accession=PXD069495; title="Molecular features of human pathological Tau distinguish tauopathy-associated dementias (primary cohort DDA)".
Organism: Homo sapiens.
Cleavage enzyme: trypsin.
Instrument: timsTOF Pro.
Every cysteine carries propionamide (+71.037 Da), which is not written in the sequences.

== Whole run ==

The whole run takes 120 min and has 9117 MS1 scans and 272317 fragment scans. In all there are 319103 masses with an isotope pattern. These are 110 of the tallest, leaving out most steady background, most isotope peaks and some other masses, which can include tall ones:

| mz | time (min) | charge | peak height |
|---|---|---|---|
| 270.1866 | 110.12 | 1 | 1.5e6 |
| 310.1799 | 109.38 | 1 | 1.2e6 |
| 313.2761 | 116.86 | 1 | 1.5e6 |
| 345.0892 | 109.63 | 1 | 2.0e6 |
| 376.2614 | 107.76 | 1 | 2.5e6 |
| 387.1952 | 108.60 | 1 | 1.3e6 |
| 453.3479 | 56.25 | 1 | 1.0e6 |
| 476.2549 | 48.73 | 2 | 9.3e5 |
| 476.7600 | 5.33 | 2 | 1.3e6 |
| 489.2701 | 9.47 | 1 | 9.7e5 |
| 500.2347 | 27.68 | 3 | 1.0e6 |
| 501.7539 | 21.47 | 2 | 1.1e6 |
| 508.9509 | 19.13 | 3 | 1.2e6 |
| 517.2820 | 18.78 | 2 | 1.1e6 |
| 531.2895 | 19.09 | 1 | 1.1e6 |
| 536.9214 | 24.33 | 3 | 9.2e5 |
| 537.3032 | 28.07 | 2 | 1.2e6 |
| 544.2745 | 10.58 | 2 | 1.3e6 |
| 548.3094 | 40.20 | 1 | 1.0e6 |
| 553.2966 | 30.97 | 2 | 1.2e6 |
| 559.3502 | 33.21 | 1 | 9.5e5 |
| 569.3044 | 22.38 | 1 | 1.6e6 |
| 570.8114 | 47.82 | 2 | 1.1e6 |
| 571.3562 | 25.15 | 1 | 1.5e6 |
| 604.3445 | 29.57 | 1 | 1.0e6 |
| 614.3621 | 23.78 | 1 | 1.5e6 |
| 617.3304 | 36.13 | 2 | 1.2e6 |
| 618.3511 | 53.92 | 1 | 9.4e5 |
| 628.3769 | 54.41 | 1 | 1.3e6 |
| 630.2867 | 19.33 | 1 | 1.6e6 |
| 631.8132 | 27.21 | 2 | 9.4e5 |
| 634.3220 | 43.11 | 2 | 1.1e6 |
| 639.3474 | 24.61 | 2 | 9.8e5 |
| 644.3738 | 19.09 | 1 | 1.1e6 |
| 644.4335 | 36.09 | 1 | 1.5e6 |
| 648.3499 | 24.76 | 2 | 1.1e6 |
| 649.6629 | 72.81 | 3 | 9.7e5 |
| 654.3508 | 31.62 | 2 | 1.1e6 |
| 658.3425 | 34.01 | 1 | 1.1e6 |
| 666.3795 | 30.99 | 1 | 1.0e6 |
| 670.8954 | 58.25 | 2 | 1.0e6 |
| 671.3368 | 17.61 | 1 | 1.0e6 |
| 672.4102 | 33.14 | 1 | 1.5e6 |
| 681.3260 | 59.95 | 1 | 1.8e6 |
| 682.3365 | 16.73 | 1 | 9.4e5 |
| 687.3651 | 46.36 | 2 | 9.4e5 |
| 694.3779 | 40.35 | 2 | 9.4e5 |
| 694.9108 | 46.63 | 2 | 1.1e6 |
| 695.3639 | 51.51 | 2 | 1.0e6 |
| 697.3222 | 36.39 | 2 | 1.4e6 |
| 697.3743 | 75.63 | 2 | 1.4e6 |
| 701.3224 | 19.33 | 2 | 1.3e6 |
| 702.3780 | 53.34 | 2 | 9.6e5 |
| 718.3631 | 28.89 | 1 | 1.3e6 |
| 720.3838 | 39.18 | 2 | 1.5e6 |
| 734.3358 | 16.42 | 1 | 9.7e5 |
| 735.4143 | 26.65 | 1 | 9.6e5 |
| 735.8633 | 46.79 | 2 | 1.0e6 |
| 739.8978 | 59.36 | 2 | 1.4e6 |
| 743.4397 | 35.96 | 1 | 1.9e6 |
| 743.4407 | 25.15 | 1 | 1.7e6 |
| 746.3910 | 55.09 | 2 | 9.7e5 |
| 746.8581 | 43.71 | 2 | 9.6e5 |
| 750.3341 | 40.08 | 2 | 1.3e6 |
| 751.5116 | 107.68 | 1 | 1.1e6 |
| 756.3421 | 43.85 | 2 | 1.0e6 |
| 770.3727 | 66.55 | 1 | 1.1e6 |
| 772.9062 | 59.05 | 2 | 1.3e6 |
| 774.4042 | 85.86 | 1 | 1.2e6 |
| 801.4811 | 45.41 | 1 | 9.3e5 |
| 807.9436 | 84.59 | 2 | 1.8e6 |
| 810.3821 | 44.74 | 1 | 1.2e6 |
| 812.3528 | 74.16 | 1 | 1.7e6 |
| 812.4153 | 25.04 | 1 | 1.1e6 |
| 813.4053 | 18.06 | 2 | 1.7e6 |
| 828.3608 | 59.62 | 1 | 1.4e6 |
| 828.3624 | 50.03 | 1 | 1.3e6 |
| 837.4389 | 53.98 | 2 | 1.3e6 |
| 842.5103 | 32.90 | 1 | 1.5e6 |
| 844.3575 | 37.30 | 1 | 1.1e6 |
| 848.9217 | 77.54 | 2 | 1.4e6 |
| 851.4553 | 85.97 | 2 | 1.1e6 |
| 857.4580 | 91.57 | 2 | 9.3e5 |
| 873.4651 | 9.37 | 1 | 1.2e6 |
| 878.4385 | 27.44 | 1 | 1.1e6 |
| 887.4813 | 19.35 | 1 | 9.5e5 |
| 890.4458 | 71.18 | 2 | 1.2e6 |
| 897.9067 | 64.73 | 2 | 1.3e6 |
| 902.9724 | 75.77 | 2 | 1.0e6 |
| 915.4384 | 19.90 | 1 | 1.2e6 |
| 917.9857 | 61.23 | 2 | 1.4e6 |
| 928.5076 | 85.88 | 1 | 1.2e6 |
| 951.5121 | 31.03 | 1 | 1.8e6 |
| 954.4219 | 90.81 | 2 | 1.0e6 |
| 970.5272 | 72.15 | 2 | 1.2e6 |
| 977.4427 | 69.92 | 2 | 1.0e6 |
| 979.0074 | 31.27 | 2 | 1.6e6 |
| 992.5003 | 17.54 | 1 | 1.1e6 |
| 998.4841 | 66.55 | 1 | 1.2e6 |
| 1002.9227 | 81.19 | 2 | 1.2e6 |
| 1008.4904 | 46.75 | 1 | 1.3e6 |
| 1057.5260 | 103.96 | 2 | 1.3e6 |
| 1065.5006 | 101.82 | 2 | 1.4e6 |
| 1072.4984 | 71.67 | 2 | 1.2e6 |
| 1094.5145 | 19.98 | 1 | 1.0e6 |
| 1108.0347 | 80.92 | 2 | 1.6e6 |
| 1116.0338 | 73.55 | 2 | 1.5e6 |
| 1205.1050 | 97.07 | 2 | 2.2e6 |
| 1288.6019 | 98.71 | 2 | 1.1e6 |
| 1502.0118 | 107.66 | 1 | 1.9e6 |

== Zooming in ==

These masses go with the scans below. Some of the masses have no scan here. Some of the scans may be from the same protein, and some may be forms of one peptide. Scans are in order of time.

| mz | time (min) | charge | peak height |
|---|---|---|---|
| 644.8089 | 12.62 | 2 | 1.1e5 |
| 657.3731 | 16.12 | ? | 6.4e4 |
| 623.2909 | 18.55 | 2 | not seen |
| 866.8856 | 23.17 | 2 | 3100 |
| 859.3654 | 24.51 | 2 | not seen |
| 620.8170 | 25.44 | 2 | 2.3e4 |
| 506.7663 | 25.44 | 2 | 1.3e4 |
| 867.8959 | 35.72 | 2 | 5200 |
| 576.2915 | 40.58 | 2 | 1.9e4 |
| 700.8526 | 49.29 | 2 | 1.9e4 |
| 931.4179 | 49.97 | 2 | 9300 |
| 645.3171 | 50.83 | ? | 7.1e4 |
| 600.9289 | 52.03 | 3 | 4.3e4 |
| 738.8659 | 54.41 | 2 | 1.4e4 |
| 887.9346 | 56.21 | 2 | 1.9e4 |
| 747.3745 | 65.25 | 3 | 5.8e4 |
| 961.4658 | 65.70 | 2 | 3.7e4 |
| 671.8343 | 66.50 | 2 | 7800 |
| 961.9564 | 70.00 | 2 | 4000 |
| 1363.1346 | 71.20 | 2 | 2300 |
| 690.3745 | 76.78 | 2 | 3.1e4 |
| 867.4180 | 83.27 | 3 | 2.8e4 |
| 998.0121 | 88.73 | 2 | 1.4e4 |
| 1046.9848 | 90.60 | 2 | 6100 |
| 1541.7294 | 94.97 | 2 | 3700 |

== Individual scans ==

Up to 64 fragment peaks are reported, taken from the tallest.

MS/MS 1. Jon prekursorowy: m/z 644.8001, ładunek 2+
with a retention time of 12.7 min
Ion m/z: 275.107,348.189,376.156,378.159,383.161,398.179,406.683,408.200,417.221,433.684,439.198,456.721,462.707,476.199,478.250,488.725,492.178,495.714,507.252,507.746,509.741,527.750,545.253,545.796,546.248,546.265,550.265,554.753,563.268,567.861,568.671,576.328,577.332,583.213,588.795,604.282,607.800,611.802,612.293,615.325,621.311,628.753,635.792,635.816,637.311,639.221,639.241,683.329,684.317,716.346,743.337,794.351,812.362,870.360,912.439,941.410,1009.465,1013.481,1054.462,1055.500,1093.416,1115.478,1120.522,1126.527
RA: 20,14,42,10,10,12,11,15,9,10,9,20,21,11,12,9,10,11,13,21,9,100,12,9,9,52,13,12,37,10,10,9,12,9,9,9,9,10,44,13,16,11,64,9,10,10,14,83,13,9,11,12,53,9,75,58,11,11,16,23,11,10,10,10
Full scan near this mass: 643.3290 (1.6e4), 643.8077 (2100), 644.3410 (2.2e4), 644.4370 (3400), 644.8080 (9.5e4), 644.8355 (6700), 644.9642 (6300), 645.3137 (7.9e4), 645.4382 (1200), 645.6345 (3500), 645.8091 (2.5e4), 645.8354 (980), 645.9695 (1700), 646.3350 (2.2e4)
Best match: YALEEHENQR
Confidence in the match: confident
From: Protein unc-13 homolog C (UNC13C, Q8NB66)
Identified fragments:
- y3, 417.221
- y4, 546.265
- y5, 683.329
- y6, 812.362
- y6^2, 406.683
- y7, 941.410
- y8^2, 527.750
- y9^2, 563.268
- b3, 348.189
- b6, 743.337
- y6-H2O, 794.351
- y6-NH3^2, 398.179
- y9-NH3^2, 554.753
- precursor-H2O^2, 635.792

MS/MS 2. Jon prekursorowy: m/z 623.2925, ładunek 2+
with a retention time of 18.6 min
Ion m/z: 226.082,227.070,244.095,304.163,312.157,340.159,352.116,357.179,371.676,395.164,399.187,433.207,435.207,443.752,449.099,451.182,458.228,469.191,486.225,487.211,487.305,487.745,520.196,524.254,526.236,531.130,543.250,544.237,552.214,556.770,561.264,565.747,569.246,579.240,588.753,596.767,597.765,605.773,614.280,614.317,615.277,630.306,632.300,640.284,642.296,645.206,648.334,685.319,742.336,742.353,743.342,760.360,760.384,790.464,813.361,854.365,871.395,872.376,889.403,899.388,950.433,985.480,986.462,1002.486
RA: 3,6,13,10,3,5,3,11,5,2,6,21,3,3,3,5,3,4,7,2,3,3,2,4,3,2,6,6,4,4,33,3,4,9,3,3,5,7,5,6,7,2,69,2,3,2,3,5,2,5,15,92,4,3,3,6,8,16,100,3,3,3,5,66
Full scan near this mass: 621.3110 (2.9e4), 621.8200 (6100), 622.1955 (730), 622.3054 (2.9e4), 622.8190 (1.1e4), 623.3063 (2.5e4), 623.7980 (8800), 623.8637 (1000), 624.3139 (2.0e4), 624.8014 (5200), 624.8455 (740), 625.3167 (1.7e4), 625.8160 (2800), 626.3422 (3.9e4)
Best match: DQLEQAQEER
Confidence in the match: confident
From: GRIP1-associated protein 1 (GRIPAP1, Q4V328)
Identified fragments:
- y2, 304.163
- y3, 433.207
- y4, 561.264
- y5, 632.300
- y6, 760.360
- y7, 889.403
- y8, 1002.486
- b2, 244.095
- b3, 357.179
- b4, 486.225
- b5, 614.280
- b6, 685.319
- y4-H2O, 543.250
- y4-NH3, 544.237
- y5-NH3, 615.277
- y6-H2O, 742.353
- y6-NH3, 743.342
- y6-H2O^2, 371.676
- y7-H2O, 871.395
- y7-NH3, 872.376
- y9-H2O^2, 556.770
- b2-H2O, 226.082
- b2-NH3, 227.070
- b4-NH3, 469.191
- a4, 458.228

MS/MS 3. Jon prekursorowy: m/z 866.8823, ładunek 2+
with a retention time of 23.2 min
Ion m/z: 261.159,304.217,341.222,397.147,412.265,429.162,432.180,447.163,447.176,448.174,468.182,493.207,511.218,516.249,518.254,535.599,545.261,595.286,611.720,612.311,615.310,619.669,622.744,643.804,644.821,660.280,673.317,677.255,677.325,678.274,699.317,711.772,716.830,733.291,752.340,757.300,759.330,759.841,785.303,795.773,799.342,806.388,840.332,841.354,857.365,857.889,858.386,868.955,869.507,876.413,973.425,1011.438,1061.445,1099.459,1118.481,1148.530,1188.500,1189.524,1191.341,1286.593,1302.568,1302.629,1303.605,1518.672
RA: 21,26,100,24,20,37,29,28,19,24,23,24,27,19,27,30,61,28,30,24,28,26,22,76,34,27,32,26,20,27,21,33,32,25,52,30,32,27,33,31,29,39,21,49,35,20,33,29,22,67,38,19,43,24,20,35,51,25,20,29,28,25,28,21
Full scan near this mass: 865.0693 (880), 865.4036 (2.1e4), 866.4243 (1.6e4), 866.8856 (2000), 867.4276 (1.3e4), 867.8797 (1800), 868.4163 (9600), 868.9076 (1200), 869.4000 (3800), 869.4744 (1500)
Best match: SQSELQSDDSEDAPPK
Confidence in the match: probable
From: Protein unc-13 homolog C (UNC13C, Q8NB66)
Identified fragments:
- y3, 341.222
- y4, 412.265
- y8, 858.386
- y9, 973.425
- y11, 1188.500
- y14^2, 759.330
- b4, 432.180
- b5, 545.261
- b6, 673.317
- y8-NH3, 841.354
- b8-H2O, 857.365
- precursor-H2O^2, 857.889

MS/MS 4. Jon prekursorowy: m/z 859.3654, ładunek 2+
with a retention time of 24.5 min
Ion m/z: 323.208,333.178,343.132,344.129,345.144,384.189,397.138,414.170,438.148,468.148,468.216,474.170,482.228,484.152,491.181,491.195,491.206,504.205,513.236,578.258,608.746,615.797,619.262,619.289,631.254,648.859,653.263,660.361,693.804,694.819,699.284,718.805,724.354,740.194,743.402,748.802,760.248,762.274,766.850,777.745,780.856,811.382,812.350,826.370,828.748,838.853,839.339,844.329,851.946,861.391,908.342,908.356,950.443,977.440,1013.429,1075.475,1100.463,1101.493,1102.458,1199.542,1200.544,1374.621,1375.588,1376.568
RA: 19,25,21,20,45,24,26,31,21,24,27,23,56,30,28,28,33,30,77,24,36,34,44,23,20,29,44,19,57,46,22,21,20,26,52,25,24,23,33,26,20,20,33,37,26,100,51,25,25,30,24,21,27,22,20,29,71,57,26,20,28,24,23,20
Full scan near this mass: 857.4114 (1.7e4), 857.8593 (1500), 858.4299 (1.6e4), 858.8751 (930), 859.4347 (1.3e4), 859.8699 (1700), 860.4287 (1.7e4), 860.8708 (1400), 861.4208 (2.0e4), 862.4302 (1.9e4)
Best match: SQECVSSDSELSTM[+15.9949]K
Confidence in the match: probable
From: Protein unc-13 homolog C (UNC13C, Q8NB66)
Identified fragments:
- y4, 482.228
- y6, 724.354
- y7, 811.382
- y9, 1013.429
- y10, 1100.463
- y11, 1199.542
- b3, 345.144
- y11 13C, 1200.544

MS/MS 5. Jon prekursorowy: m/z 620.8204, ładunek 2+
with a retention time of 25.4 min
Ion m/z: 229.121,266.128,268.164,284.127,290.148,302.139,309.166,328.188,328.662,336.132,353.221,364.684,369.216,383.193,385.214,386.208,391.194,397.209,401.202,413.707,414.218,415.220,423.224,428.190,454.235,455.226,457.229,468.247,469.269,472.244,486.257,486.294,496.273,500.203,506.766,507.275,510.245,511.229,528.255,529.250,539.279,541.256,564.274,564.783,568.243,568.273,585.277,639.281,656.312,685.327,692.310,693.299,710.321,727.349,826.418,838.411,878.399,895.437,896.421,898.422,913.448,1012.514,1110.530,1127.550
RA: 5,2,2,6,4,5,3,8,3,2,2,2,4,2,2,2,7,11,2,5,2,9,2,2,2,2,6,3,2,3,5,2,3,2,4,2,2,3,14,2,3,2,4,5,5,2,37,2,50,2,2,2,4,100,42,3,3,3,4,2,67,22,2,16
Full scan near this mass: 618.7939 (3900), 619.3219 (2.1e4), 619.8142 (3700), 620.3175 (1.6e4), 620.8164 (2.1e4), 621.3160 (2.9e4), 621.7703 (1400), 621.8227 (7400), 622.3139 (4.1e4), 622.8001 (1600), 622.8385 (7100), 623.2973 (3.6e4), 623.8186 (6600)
Best match: IDVSVAAGHTDR
Confidence in the match: confident
From: GRIP1-associated protein 1 (GRIPAP1, Q4V328)
Identified fragments:
- y2, 290.148
- y3, 391.194
- y4, 528.255
- y5, 585.277
- y6, 656.312
- y6^2, 328.662
- y7, 727.349
- y8, 826.418
- y8^2, 413.707
- y9, 913.448
- y9^2, 457.229
- y10, 1012.514
- y10^2, 506.766
- y11, 1127.550
- y11^2, 564.274
- b2, 229.121
- b3, 328.188
- b4, 415.220
- y4-H2O, 510.245
- y4-NH3, 511.229
- y5-NH3, 568.243
- y6-NH3, 639.281
- y7-NH3, 710.321
- y9-H2O, 895.437
- y9-NH3, 896.421
- y11-NH3, 1110.530
- b4-H2O, 397.209
- b5-H2O, 496.273
- int. DVSV, 401.202

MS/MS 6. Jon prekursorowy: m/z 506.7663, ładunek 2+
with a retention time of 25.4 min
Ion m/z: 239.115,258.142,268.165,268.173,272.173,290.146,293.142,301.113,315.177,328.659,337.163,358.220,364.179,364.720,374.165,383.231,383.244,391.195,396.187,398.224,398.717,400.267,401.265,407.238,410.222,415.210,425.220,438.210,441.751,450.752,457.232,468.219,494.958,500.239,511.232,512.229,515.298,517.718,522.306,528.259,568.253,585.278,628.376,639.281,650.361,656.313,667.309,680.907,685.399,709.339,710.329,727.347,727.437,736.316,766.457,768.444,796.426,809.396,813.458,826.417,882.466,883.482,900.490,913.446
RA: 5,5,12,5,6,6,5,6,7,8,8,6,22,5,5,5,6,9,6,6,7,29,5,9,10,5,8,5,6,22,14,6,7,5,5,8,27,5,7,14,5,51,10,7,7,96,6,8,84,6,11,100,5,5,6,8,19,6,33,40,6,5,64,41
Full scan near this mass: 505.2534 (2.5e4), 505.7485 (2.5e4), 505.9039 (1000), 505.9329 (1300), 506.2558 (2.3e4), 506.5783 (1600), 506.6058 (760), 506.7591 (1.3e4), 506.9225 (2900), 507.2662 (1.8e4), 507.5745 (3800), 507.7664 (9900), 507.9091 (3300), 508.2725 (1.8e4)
Relative to scan 5, the neutral mass is about 228.11 Da lighter. Shared peaks include scan 5's y4, y5, y6, y6^2, y7, y8, y9 and y9^2.
Best match: VSVAAGHTDR
Confidence in the match: confident
From: GRIP1-associated protein 1 (GRIPAP1, Q4V328)
Identified fragments:
- y2, 290.146
- y3, 391.195
- y4, 528.259
- y5, 585.278
- y5^2, 293.142
- y6, 656.313
- y6^2, 328.659
- y7, 727.347
- y7^2, 364.179
- y8, 826.417
- y9, 913.446
- y9^2, 457.232
- y3-NH3, 374.165
- y4-NH3, 511.232
- y5-NH3, 568.253
- y6-NH3, 639.281
- y7-H2O, 709.339
- y7-NH3, 710.329
- y8-NH3, 809.396
- b3-H2O, 268.165
- int. HT, 239.115
- int. AAGH, 337.163

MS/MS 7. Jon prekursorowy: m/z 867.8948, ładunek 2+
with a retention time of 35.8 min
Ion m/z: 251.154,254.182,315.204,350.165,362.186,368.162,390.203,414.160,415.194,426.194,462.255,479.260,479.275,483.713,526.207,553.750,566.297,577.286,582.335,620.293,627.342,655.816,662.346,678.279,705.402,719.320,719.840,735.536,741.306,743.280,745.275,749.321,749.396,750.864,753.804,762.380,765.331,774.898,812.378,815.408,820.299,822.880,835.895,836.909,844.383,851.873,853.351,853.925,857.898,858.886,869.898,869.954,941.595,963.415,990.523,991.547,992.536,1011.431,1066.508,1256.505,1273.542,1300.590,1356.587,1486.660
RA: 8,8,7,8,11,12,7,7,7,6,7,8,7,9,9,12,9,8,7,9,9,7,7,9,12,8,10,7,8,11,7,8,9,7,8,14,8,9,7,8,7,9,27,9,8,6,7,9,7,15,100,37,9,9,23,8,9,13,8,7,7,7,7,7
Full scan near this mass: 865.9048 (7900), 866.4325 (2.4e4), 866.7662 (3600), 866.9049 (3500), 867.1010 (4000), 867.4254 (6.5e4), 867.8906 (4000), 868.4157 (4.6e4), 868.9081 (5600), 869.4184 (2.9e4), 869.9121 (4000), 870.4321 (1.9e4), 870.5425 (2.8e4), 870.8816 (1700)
Best match: HLEVSSASM[+15.9949]AEDLCR
Confidence in the match: probable
From: GRIP1-associated protein 1 (GRIPAP1, Q4V328)
Identified fragments:
- y3, 462.255
- y4, 577.286
- y8, 1011.431
- y11, 1256.505
- b2, 251.154
- b4, 479.260
- b5, 566.297
- b12, 1273.542
- b3-H2O, 362.186
- precursor-CH4SO^2, 835.895
- precursor-H2O^2, 858.886

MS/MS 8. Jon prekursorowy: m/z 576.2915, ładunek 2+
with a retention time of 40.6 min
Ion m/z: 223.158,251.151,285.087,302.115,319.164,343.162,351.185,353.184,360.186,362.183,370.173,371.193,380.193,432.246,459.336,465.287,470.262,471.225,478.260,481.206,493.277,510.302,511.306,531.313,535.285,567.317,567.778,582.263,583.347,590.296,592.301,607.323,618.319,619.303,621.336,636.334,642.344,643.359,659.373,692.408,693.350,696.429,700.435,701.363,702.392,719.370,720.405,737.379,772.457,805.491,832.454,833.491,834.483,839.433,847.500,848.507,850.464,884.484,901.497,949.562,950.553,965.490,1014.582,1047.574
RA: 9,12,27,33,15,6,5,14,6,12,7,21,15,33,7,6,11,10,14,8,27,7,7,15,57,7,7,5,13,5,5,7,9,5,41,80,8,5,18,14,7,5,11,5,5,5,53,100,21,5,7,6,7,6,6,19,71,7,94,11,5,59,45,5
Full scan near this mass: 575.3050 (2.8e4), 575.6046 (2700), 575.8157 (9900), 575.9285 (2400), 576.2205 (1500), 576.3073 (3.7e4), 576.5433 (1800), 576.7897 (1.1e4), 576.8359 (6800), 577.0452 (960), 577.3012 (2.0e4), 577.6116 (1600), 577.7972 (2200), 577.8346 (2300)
Best match: WDLTTGTTTR
Confidence in the match: confident
From: Small ribosomal subunit protein RACK1 (RACK1, P63244)
Identified fragments:
- y4, 478.260
- y5, 535.285
- y6, 636.334
- y7, 737.379
- y8, 850.464
- y9, 965.490
- b2, 302.115
- y3-NH3, 360.186
- y6-H2O, 618.319
- y6-NH3, 619.303
- y7-H2O, 719.370
- y8-H2O, 832.454
- precursor-NH3^2, 567.778

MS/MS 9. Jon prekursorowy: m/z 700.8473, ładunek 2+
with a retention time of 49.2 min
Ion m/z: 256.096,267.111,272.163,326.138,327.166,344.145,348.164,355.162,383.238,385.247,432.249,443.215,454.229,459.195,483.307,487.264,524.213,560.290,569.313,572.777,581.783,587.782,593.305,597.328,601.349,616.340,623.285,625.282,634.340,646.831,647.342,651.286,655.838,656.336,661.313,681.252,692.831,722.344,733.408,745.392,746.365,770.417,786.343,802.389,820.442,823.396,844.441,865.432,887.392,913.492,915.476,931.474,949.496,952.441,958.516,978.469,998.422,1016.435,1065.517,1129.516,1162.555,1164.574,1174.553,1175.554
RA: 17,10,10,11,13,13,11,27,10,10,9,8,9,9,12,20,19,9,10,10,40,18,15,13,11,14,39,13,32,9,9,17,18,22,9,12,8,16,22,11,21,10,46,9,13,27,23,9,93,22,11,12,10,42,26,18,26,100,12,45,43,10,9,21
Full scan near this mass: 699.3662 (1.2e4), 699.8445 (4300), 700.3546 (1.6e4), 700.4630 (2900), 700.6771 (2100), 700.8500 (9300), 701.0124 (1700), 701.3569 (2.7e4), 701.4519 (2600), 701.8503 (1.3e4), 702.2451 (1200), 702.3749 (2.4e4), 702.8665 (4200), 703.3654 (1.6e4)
Best match: SAIIETYVM[+15.9949]DSR
Confidence in the match: confident
From: GRIP1-associated protein 1 (GRIPAP1, Q4V328)
Identified fragments:
- y4, 524.213
- y5, 623.285
- y6, 786.343
- y7, 887.392
- y8, 1016.435
- y9, 1129.516
- b3, 272.163
- b4, 385.247
- y6-CH4SO, 722.344
- y7-CH4SO, 823.396
- y8-CH4SO, 952.441
- y8-H2O, 998.422
- y9-CH4SO, 1065.517
- b6-H2O, 597.328
- b11-CH4SO, 1162.555

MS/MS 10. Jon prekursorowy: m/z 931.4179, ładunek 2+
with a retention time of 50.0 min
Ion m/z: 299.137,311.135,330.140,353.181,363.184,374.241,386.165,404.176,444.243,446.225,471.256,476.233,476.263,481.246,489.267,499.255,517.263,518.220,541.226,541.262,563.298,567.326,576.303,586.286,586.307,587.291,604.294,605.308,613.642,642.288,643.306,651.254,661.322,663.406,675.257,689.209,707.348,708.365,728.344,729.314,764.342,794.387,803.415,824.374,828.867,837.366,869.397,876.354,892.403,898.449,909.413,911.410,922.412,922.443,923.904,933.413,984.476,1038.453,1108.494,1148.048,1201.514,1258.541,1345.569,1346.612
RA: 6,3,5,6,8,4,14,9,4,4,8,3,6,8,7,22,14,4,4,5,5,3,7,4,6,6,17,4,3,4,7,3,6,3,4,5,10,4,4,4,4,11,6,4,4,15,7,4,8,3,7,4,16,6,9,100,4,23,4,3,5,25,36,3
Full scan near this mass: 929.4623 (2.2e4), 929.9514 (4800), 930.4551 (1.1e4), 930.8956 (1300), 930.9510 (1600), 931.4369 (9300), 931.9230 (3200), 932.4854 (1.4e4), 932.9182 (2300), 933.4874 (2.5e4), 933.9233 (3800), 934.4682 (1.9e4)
Best match: STQSLSGYEDSGSSLMGR
Confidence in the match: confident
From: Protein unc-13 homolog C (UNC13C, Q8NB66)
Identified fragments:
- y3, 363.184
- y4, 476.263
- y5, 563.298
- y7, 707.348
- y8, 794.387
- y9, 909.413
- y10, 1038.453
- y11, 1201.514
- y12, 1258.541
- y13, 1345.569
- y16^2, 837.366
- b4, 404.176
- b5, 517.263
- b6, 604.294
- b7, 661.322
- b8, 824.374
- y15-H2O^2, 764.342
- y16-NH3^2, 828.867
- b3-H2O, 299.137
- b4-H2O, 386.165
- b5-H2O, 499.255
- b6-H2O, 586.286
- b7-H2O, 643.306
- a5, 489.267
- a6, 576.303
- precursor-H2O^2, 922.412

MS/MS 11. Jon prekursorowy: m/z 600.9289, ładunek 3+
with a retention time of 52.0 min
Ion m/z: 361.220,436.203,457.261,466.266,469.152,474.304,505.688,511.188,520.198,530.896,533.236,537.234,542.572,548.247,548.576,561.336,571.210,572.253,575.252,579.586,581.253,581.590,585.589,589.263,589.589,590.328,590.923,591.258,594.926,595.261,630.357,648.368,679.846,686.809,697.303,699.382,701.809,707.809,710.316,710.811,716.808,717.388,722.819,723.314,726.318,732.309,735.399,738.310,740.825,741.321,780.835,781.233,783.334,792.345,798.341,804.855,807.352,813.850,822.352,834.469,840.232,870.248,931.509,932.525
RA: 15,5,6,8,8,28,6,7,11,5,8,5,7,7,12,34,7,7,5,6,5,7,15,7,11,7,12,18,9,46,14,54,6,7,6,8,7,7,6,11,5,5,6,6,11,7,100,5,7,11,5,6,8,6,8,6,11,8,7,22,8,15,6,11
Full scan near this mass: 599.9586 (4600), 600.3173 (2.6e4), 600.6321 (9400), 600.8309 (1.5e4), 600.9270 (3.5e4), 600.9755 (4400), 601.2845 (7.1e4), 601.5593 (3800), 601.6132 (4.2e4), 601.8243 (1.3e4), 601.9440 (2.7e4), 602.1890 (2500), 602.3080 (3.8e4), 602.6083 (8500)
Best match: unknown

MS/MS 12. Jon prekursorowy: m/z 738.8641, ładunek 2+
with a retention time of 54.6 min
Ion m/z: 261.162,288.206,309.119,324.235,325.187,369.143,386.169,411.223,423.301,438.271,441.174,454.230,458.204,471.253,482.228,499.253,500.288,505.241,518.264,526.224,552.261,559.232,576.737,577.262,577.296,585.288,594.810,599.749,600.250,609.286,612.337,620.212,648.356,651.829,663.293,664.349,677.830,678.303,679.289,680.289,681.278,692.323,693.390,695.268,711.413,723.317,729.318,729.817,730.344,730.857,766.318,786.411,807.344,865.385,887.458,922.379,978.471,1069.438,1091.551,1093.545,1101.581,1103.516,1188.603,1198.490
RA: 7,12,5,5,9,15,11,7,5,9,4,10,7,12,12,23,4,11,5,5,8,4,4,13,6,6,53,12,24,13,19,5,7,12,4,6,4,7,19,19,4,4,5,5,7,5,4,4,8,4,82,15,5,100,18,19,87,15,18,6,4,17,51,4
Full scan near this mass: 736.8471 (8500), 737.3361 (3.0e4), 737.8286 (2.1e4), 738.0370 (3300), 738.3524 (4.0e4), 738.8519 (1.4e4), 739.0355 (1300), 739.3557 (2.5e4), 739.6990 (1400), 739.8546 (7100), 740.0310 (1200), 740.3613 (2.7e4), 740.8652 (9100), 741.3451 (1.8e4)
Best match: SSNPIIVSCGWDK
Confidence in the match: confident
From: Small ribosomal subunit protein RACK1 (RACK1, P63244)
Identified fragments:
- y4, 505.241
- y5, 679.289
- y6, 766.318
- y7, 865.385
- y8, 978.471
- y9, 1091.551
- y10, 1188.603
- y10^2, 594.810
- y11^2, 651.829
- b4, 386.169
- b5, 499.253
- b6, 612.337
- b7, 711.413
- b4-NH3, 369.143
- b5-NH3, 482.228
- b7-H2O, 693.390
- a5, 471.253
- precursor-NH3^2, 730.344
- int. NPI, 325.187
- int. NPII, 438.271

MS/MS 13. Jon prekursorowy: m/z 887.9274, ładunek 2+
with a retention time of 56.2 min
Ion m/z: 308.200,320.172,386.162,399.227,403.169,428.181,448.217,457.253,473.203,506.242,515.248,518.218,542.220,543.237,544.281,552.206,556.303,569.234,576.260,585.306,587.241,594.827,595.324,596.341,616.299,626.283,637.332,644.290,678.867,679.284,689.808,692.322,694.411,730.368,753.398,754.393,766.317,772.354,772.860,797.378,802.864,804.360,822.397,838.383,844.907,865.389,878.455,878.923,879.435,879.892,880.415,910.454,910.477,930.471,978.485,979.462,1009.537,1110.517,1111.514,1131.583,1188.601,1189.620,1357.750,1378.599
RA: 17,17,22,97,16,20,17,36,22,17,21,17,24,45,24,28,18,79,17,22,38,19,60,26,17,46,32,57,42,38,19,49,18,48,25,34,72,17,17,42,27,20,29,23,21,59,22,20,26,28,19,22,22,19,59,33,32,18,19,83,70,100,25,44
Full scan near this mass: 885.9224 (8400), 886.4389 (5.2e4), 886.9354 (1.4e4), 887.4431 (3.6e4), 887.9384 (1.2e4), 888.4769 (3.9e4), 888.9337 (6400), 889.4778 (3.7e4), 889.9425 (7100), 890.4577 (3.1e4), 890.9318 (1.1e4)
Against scan 12, this peptide measures about 298.13 Da heavier. Recurring here: that scan's y5, y6, y7, y8 and y10. Shifted by that mass: that scan's b5 to 797.378 (b8 here), b6 to 910.454 (b9 here), b7 to 1009.537 (b10 here).
Best match: SPNSSNPIIVSCGWDK
Confidence in the match: confident
From: Small ribosomal subunit protein RACK1 (RACK1, P63244)
Identified fragments:
- y3, 448.217
- y5, 679.284
- y6, 766.317
- y7, 865.389
- y8, 978.485
- y10, 1188.601
- b4, 386.162
- b5, 473.203
- b6, 587.241
- b8, 797.378
- b9, 910.454
- b10, 1009.537
- b6-H2O, 569.234
- precursor-H2O^2, 878.923

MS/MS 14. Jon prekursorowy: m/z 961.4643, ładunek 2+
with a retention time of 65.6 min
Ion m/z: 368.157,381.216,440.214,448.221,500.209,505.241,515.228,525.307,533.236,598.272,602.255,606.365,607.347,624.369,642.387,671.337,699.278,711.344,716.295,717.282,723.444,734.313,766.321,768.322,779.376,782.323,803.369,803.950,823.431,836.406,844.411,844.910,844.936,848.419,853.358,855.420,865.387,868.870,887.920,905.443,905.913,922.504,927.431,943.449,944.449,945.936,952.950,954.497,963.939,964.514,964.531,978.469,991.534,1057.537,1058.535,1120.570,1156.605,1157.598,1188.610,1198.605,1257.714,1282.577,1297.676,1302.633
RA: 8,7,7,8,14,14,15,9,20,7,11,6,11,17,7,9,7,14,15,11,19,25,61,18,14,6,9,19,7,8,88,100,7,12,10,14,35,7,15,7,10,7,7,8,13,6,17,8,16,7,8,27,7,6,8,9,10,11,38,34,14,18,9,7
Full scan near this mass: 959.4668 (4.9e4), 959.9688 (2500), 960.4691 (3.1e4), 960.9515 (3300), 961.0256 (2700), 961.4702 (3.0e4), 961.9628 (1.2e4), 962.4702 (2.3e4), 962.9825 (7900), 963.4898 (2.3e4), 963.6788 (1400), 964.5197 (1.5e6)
Against scan 13, this peptide measures about 147.07 Da heavier. The peaks in common include scan 13's y3, y6, y7, y8 and y10. Shifted by that mass: that scan's b4 to 533.236 (b5 here), b6 to 734.313 (b7 here), b8 to 944.449 (b9 here), b9 to 1057.537 (b10 here), b10 to 1156.605 (b11 here).
Best match: FSPNSSNPIIVSCGWDK
Confidence in the match: confident
From: Small ribosomal subunit protein RACK1 (RACK1, P63244)
Identified fragments:
- y3, 448.221
- y4, 505.241
- y6, 766.321
- y7, 865.387
- y8, 978.469
- y10, 1188.610
- y15^2, 844.411
- y16^2, 887.920
- b5, 533.236
- b7, 734.313
- b9, 944.449
- b10, 1057.537
- b11, 1156.605
- b5-H2O, 515.228
- b6-H2O, 602.255
- b7-H2O, 716.295
- b7-NH3, 717.282
- b9-NH3, 927.431
- precursor-NH3^2, 952.950
- int. PNSSN, 500.209
- y15^2 13C, 844.910

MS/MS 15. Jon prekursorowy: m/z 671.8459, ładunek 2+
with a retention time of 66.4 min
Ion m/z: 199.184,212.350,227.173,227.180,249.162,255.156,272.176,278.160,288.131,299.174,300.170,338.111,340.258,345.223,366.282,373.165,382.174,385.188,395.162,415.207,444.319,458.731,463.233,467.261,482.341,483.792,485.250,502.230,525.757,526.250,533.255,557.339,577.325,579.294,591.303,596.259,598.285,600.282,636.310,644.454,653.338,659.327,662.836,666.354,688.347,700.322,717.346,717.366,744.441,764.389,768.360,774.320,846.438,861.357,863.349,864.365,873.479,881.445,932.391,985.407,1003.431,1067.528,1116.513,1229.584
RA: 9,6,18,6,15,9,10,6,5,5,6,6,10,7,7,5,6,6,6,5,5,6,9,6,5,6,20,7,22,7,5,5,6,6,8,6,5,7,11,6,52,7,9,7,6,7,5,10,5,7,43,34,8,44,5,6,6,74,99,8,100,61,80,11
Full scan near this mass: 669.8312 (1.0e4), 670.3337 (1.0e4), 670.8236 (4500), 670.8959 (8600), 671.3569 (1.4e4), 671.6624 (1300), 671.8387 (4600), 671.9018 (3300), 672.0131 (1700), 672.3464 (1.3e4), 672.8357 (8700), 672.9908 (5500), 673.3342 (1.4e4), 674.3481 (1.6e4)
Best match: ILLAASCDYFR
Confidence in the match: confident
From: Kelch-like protein 22 (KLHL22, Q53GT1)
Identified fragments:
- y3, 485.250
- y4, 600.282
- y5, 774.320
- y6, 861.357
- y7, 932.391
- y8, 1003.431
- y9, 1116.513
- y10, 1229.584
- b2, 227.173
- b3, 340.258
- b5, 482.341
- y8-H2O, 985.407
- a2, 199.184
- precursor-H2O^2, 662.836

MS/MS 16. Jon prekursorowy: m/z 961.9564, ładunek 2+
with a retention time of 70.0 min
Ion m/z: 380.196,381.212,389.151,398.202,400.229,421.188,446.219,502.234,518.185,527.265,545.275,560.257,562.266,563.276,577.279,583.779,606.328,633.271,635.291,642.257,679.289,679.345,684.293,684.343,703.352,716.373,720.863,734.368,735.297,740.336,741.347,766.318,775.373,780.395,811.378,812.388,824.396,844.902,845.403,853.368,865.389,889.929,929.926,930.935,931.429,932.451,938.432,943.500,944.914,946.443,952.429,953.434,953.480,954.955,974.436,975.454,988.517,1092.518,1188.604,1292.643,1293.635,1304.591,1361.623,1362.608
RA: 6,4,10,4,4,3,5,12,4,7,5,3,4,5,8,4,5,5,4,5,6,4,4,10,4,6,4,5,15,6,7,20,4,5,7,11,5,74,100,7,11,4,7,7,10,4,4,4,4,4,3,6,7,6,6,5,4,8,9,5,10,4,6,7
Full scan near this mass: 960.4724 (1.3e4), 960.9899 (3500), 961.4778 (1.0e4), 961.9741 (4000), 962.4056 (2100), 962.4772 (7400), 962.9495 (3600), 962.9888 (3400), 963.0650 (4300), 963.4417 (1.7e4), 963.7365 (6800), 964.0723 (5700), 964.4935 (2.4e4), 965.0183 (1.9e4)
Best match: FSPN[+0.9840]SSNPIIVSCGWDK
Confidence in the match: possible
Also possible: FSPNSSN[+0.9840]PIIVSCGWDK, unlikely
From: Small ribosomal subunit protein RACK1 (RACK1, P63244), if the peptide is right
Identified fragments for the first candidate:
- y5, 679.289
- y6, 766.318
- y7, 865.389
- y10, 1188.604
- y15^2, 844.902
- b7, 735.297
- precursor-NH3^2, 953.434
- y15^2 13C, 845.403

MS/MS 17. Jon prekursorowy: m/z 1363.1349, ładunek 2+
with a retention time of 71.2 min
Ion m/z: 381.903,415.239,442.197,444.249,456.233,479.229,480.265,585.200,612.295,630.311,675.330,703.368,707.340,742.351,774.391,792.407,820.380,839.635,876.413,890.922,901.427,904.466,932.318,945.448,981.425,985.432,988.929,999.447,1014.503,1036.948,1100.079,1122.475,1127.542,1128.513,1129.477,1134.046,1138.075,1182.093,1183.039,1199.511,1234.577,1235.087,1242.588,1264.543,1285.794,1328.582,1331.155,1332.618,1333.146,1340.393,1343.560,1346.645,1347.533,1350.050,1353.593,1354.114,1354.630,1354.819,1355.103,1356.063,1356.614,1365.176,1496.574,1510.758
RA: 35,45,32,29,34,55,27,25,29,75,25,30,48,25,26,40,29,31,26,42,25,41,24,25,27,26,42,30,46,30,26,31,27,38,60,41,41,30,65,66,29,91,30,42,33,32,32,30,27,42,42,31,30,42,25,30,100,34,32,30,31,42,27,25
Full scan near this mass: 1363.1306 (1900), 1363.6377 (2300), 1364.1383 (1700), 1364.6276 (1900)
Best match: EQTTGLAAELQQQQAEYEDLM[+15.9949]GQK
Confidence in the match: probable
From: GRIP1-associated protein 1 (GRIPAP1, Q4V328)
Identified fragments:
- y4, 479.229
- y6, 707.340
- y8, 999.447
- y22^2, 1234.577
- b6, 630.311
- b9, 901.427
- b10, 1014.503
- y8-H2O, 981.425
- b4-H2O, 442.197
- b6-H2O, 612.295
- precursor-NH3^2, 1354.630

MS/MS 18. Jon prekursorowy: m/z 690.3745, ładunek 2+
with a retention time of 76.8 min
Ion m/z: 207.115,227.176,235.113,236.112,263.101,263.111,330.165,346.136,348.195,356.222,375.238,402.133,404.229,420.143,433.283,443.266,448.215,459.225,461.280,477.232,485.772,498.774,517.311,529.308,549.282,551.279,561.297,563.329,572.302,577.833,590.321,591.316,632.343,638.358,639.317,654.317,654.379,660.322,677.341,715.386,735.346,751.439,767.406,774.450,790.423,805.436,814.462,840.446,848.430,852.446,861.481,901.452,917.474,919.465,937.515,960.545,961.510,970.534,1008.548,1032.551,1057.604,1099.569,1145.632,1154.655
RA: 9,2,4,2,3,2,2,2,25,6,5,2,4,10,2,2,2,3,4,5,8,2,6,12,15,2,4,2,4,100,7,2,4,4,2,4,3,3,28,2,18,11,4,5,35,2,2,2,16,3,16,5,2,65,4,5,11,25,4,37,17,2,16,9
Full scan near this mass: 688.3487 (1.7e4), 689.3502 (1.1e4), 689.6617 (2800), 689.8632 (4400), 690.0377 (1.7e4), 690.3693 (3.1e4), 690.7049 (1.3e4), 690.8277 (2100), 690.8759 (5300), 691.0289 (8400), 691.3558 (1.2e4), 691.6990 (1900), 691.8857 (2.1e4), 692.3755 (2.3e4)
Best match: SFLIEIQCISR
Confidence in the match: confident
From: Caveolin-1 (CAV1, Q03135)
Identified fragments:
- y3, 375.238
- y4, 549.282
- y5, 677.341
- y6, 790.423
- y7, 919.465
- y8, 1032.551
- y9, 1145.632
- b3, 348.195
- b4, 461.280
- b5, 590.321
- y5-NH3, 660.322
- y5-H2O^2, 330.165
- y7-H2O, 901.452
- b4-H2O, 443.266
- b5-H2O, 572.302
- a2, 207.115
- a4, 433.283
- int. LI, 227.176

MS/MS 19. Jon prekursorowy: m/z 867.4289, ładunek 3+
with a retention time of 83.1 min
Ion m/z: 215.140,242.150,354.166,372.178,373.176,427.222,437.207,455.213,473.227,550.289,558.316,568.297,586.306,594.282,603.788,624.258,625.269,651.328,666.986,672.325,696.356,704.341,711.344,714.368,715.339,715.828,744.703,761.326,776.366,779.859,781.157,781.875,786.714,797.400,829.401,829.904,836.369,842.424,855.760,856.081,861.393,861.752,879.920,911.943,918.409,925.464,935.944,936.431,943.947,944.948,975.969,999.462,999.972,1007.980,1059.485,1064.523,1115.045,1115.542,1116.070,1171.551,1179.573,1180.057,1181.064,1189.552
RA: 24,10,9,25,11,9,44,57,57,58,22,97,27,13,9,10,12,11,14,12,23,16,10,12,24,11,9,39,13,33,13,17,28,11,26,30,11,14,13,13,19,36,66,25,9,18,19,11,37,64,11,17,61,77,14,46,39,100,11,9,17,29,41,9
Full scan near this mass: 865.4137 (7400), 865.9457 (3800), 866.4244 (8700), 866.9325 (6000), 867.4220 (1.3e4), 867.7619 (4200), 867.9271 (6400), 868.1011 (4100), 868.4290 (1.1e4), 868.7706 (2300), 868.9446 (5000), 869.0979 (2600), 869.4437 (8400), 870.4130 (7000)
Best match: ELETLQQTVEELQAQVHSM[+15.9949]DGAK
Confidence in the match: confident
From: GRIP1-associated protein 1 (GRIPAP1, Q4V328)
Identified fragments:
- y6, 624.258
- y7, 761.326
- y10, 1059.485
- y11^2, 594.282
- y13^2, 715.339
- y14^2, 779.859
- y15^2, 829.401
- y16^2, 879.920
- y17^2, 943.947
- y18^2, 1007.980
- y19^2, 1064.523
- y20^2, 1115.045
- y21^2, 1179.573
- y21^3, 786.714
- b3, 372.178
- b4, 473.227
- b5, 586.306
- b6, 714.368
- b7, 842.424
- y4-NH3, 373.176
- y15-CH4SO^2, 797.400
- y18-NH3^2, 999.462
- b3-H2O, 354.166
- b4-H2O, 455.213
- b5-H2O, 568.297
- b6-H2O, 696.356
- b8-H2O, 925.464
- a2, 215.140
- a5, 558.316
- precursor-NH3^3, 861.752
- int. LQ, 242.150
- y15^2 13C, 829.904
- y20^2 13C, 1115.542

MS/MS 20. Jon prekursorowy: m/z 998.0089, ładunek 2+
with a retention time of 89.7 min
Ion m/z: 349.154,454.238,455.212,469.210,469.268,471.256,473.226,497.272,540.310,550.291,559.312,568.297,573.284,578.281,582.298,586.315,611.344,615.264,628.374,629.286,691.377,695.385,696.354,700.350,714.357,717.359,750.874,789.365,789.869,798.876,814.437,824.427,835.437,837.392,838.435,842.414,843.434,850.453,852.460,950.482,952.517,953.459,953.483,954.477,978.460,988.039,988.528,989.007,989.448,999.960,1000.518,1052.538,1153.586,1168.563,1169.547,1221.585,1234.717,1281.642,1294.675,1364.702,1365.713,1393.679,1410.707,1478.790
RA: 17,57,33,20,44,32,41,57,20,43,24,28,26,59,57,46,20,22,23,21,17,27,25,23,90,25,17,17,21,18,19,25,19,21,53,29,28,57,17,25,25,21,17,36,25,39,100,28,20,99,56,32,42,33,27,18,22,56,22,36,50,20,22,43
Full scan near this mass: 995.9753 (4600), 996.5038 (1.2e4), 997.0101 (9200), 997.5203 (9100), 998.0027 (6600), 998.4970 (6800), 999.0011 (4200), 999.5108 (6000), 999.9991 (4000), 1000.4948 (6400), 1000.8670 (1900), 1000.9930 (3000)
Against scan 19, the neutral mass is about 605.26 Da lighter. The peaks in common include that scan's b4, b5, b6 and b7.
Best match: ELETLQQTVEELQAQVH
Confidence in the match: confident
From: GRIP1-associated protein 1 (GRIPAP1, Q4V328)
Identified fragments:
- y4, 454.238
- y5, 582.298
- y6, 695.385
- y7, 824.427
- y8, 953.459
- y9, 1052.538
- y10, 1153.586
- y11, 1281.642
- b4, 473.226
- b5, 586.315
- b6, 714.357
- b7, 842.414
- b4-H2O, 455.212
- b5-H2O, 568.297
- b6-H2O, 696.354
- precursor-H2O^2, 989.007
- int. TLQQ, 471.256

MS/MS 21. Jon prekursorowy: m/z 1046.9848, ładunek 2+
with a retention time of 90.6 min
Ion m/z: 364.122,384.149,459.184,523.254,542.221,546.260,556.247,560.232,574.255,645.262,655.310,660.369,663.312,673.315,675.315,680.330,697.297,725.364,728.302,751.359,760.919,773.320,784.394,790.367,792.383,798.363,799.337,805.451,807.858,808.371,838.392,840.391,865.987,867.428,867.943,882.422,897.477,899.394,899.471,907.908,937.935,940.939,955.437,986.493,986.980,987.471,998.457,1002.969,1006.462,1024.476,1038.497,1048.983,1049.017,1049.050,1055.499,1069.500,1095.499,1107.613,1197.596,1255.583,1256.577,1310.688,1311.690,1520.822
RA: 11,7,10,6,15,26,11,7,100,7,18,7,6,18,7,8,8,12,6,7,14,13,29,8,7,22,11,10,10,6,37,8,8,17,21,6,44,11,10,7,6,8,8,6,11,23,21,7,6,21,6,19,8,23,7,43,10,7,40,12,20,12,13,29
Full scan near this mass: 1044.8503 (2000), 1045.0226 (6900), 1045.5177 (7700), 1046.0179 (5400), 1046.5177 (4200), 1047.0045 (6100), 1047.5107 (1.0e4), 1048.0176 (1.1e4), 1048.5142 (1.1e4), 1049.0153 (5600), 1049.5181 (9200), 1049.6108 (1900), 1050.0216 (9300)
Best match: AEPPQCTSLAWSADGQTLF
Confidence in the match: probable
From: Small ribosomal subunit protein RACK1 (RACK1, P63244)
Identified fragments:
- y6, 680.330
- y7, 751.359
- y8, 838.392
- y9, 1024.476
- y10, 1095.499
- b5, 523.254
- b6, 697.297
- b9, 998.457
- b10, 1069.500
- b11, 1255.583
- y9-H2O, 1006.462

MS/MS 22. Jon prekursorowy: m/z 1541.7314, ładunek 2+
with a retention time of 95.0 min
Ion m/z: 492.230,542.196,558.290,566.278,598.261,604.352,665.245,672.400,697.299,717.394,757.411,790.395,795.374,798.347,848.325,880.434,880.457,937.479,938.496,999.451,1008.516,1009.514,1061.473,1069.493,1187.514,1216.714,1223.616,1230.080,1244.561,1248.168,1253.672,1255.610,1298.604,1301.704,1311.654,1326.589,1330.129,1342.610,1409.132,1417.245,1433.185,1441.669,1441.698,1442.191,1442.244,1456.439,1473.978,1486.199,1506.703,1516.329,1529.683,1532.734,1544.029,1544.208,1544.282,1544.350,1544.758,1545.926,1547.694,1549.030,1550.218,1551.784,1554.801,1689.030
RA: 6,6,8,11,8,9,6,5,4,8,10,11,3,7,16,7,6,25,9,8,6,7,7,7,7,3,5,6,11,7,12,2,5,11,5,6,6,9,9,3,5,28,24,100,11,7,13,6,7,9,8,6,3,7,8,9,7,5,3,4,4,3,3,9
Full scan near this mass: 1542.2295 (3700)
Best match: AEPPQCTSLAWSADGQTLFAGYTDNLVR
Confidence in the match: probable
From: Small ribosomal subunit protein RACK1 (RACK1, P63244)
Identified fragments:
- y6, 717.394
- y7, 880.457
- y8, 937.479
- y9, 1008.516
- y14, 1554.801
- y26^2, 1441.698
- b6, 697.299
- b7, 798.347
- b10, 1069.493
- b12, 1342.610
- y26-NH3^2, 1433.185
- precursor-H2O^2, 1532.734
- y9 13C, 1009.514

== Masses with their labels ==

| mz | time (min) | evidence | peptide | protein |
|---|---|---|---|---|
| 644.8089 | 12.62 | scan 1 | YALEEHENQR | UNC13C |
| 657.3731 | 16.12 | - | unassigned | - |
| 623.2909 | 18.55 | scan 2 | DQLEQAQEER | GRIPAP1 |
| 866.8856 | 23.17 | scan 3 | SQSELQSDDSEDAPPK | UNC13C |
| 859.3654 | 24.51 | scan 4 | SQECVSSDSELSTM[+15.9949]K | UNC13C |
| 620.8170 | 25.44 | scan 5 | IDVSVAAGHTDR | GRIPAP1 |
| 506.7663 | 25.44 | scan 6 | VSVAAGHTDR | GRIPAP1 |
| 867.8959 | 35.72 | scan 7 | HLEVSSASM[+15.9949]AEDLCR | GRIPAP1 |
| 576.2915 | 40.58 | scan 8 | WDLTTGTTTR | RACK1 |
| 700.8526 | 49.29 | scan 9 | SAIIETYVM[+15.9949]DSR | GRIPAP1 |
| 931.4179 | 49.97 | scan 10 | STQSLSGYEDSGSSLMGR | UNC13C |
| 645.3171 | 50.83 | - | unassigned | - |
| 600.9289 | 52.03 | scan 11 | unassigned | - |
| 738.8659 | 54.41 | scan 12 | SSNPIIVSCGWDK | RACK1 |
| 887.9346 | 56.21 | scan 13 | SPNSSNPIIVSCGWDK | RACK1 |
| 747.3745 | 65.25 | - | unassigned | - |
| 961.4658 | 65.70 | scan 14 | FSPNSSNPIIVSCGWDK | RACK1 |
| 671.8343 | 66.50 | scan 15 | ILLAASCDYFR | KLHL22 |
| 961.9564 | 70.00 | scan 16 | FSPN[+0.9840]SSNPIIVSCGWDK (only a guess) | RACK1, if the peptide is right |
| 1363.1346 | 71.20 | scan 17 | EQTTGLAAELQQQQAEYEDLM[+15.9949]GQK | GRIPAP1 |
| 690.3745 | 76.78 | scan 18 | SFLIEIQCISR | CAV1 |
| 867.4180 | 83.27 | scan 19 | ELETLQQTVEELQAQVHSM[+15.9949]DGAK | GRIPAP1 |
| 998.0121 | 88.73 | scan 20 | ELETLQQTVEELQAQVH | GRIPAP1 |
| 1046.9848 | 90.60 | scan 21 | AEPPQCTSLAWSADGQTLF | RACK1 |
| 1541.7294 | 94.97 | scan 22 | AEPPQCTSLAWSADGQTLFAGYTDNLVR | RACK1 |

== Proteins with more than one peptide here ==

- Scans 1, 3, 4 and 10: 4 peptides of Protein unc-13 homolog C (UNC13C, Q8NB66). These scans cover residues 190-204, 762-777, 815-832 and 1641-1650 of its 2214 residues.
- Scans 2, 5, 6, 7, 9, 17, 19 and 20: 8 peptides of GRIP1-associated protein 1 (GRIPAP1, Q4V328). These scans cover residues 361-384, 500-522, 570-579, 731-745 and 747-770 of its 841 residues.
- Scans 8, 12, 13, 14, 21 and 22: 6 peptides of Small ribosomal subunit protein RACK1 (RACK1, P63244). These scans cover residues 90-99, 156-172 and 281-308 of its 317 residues. Scan 16 may belong here too.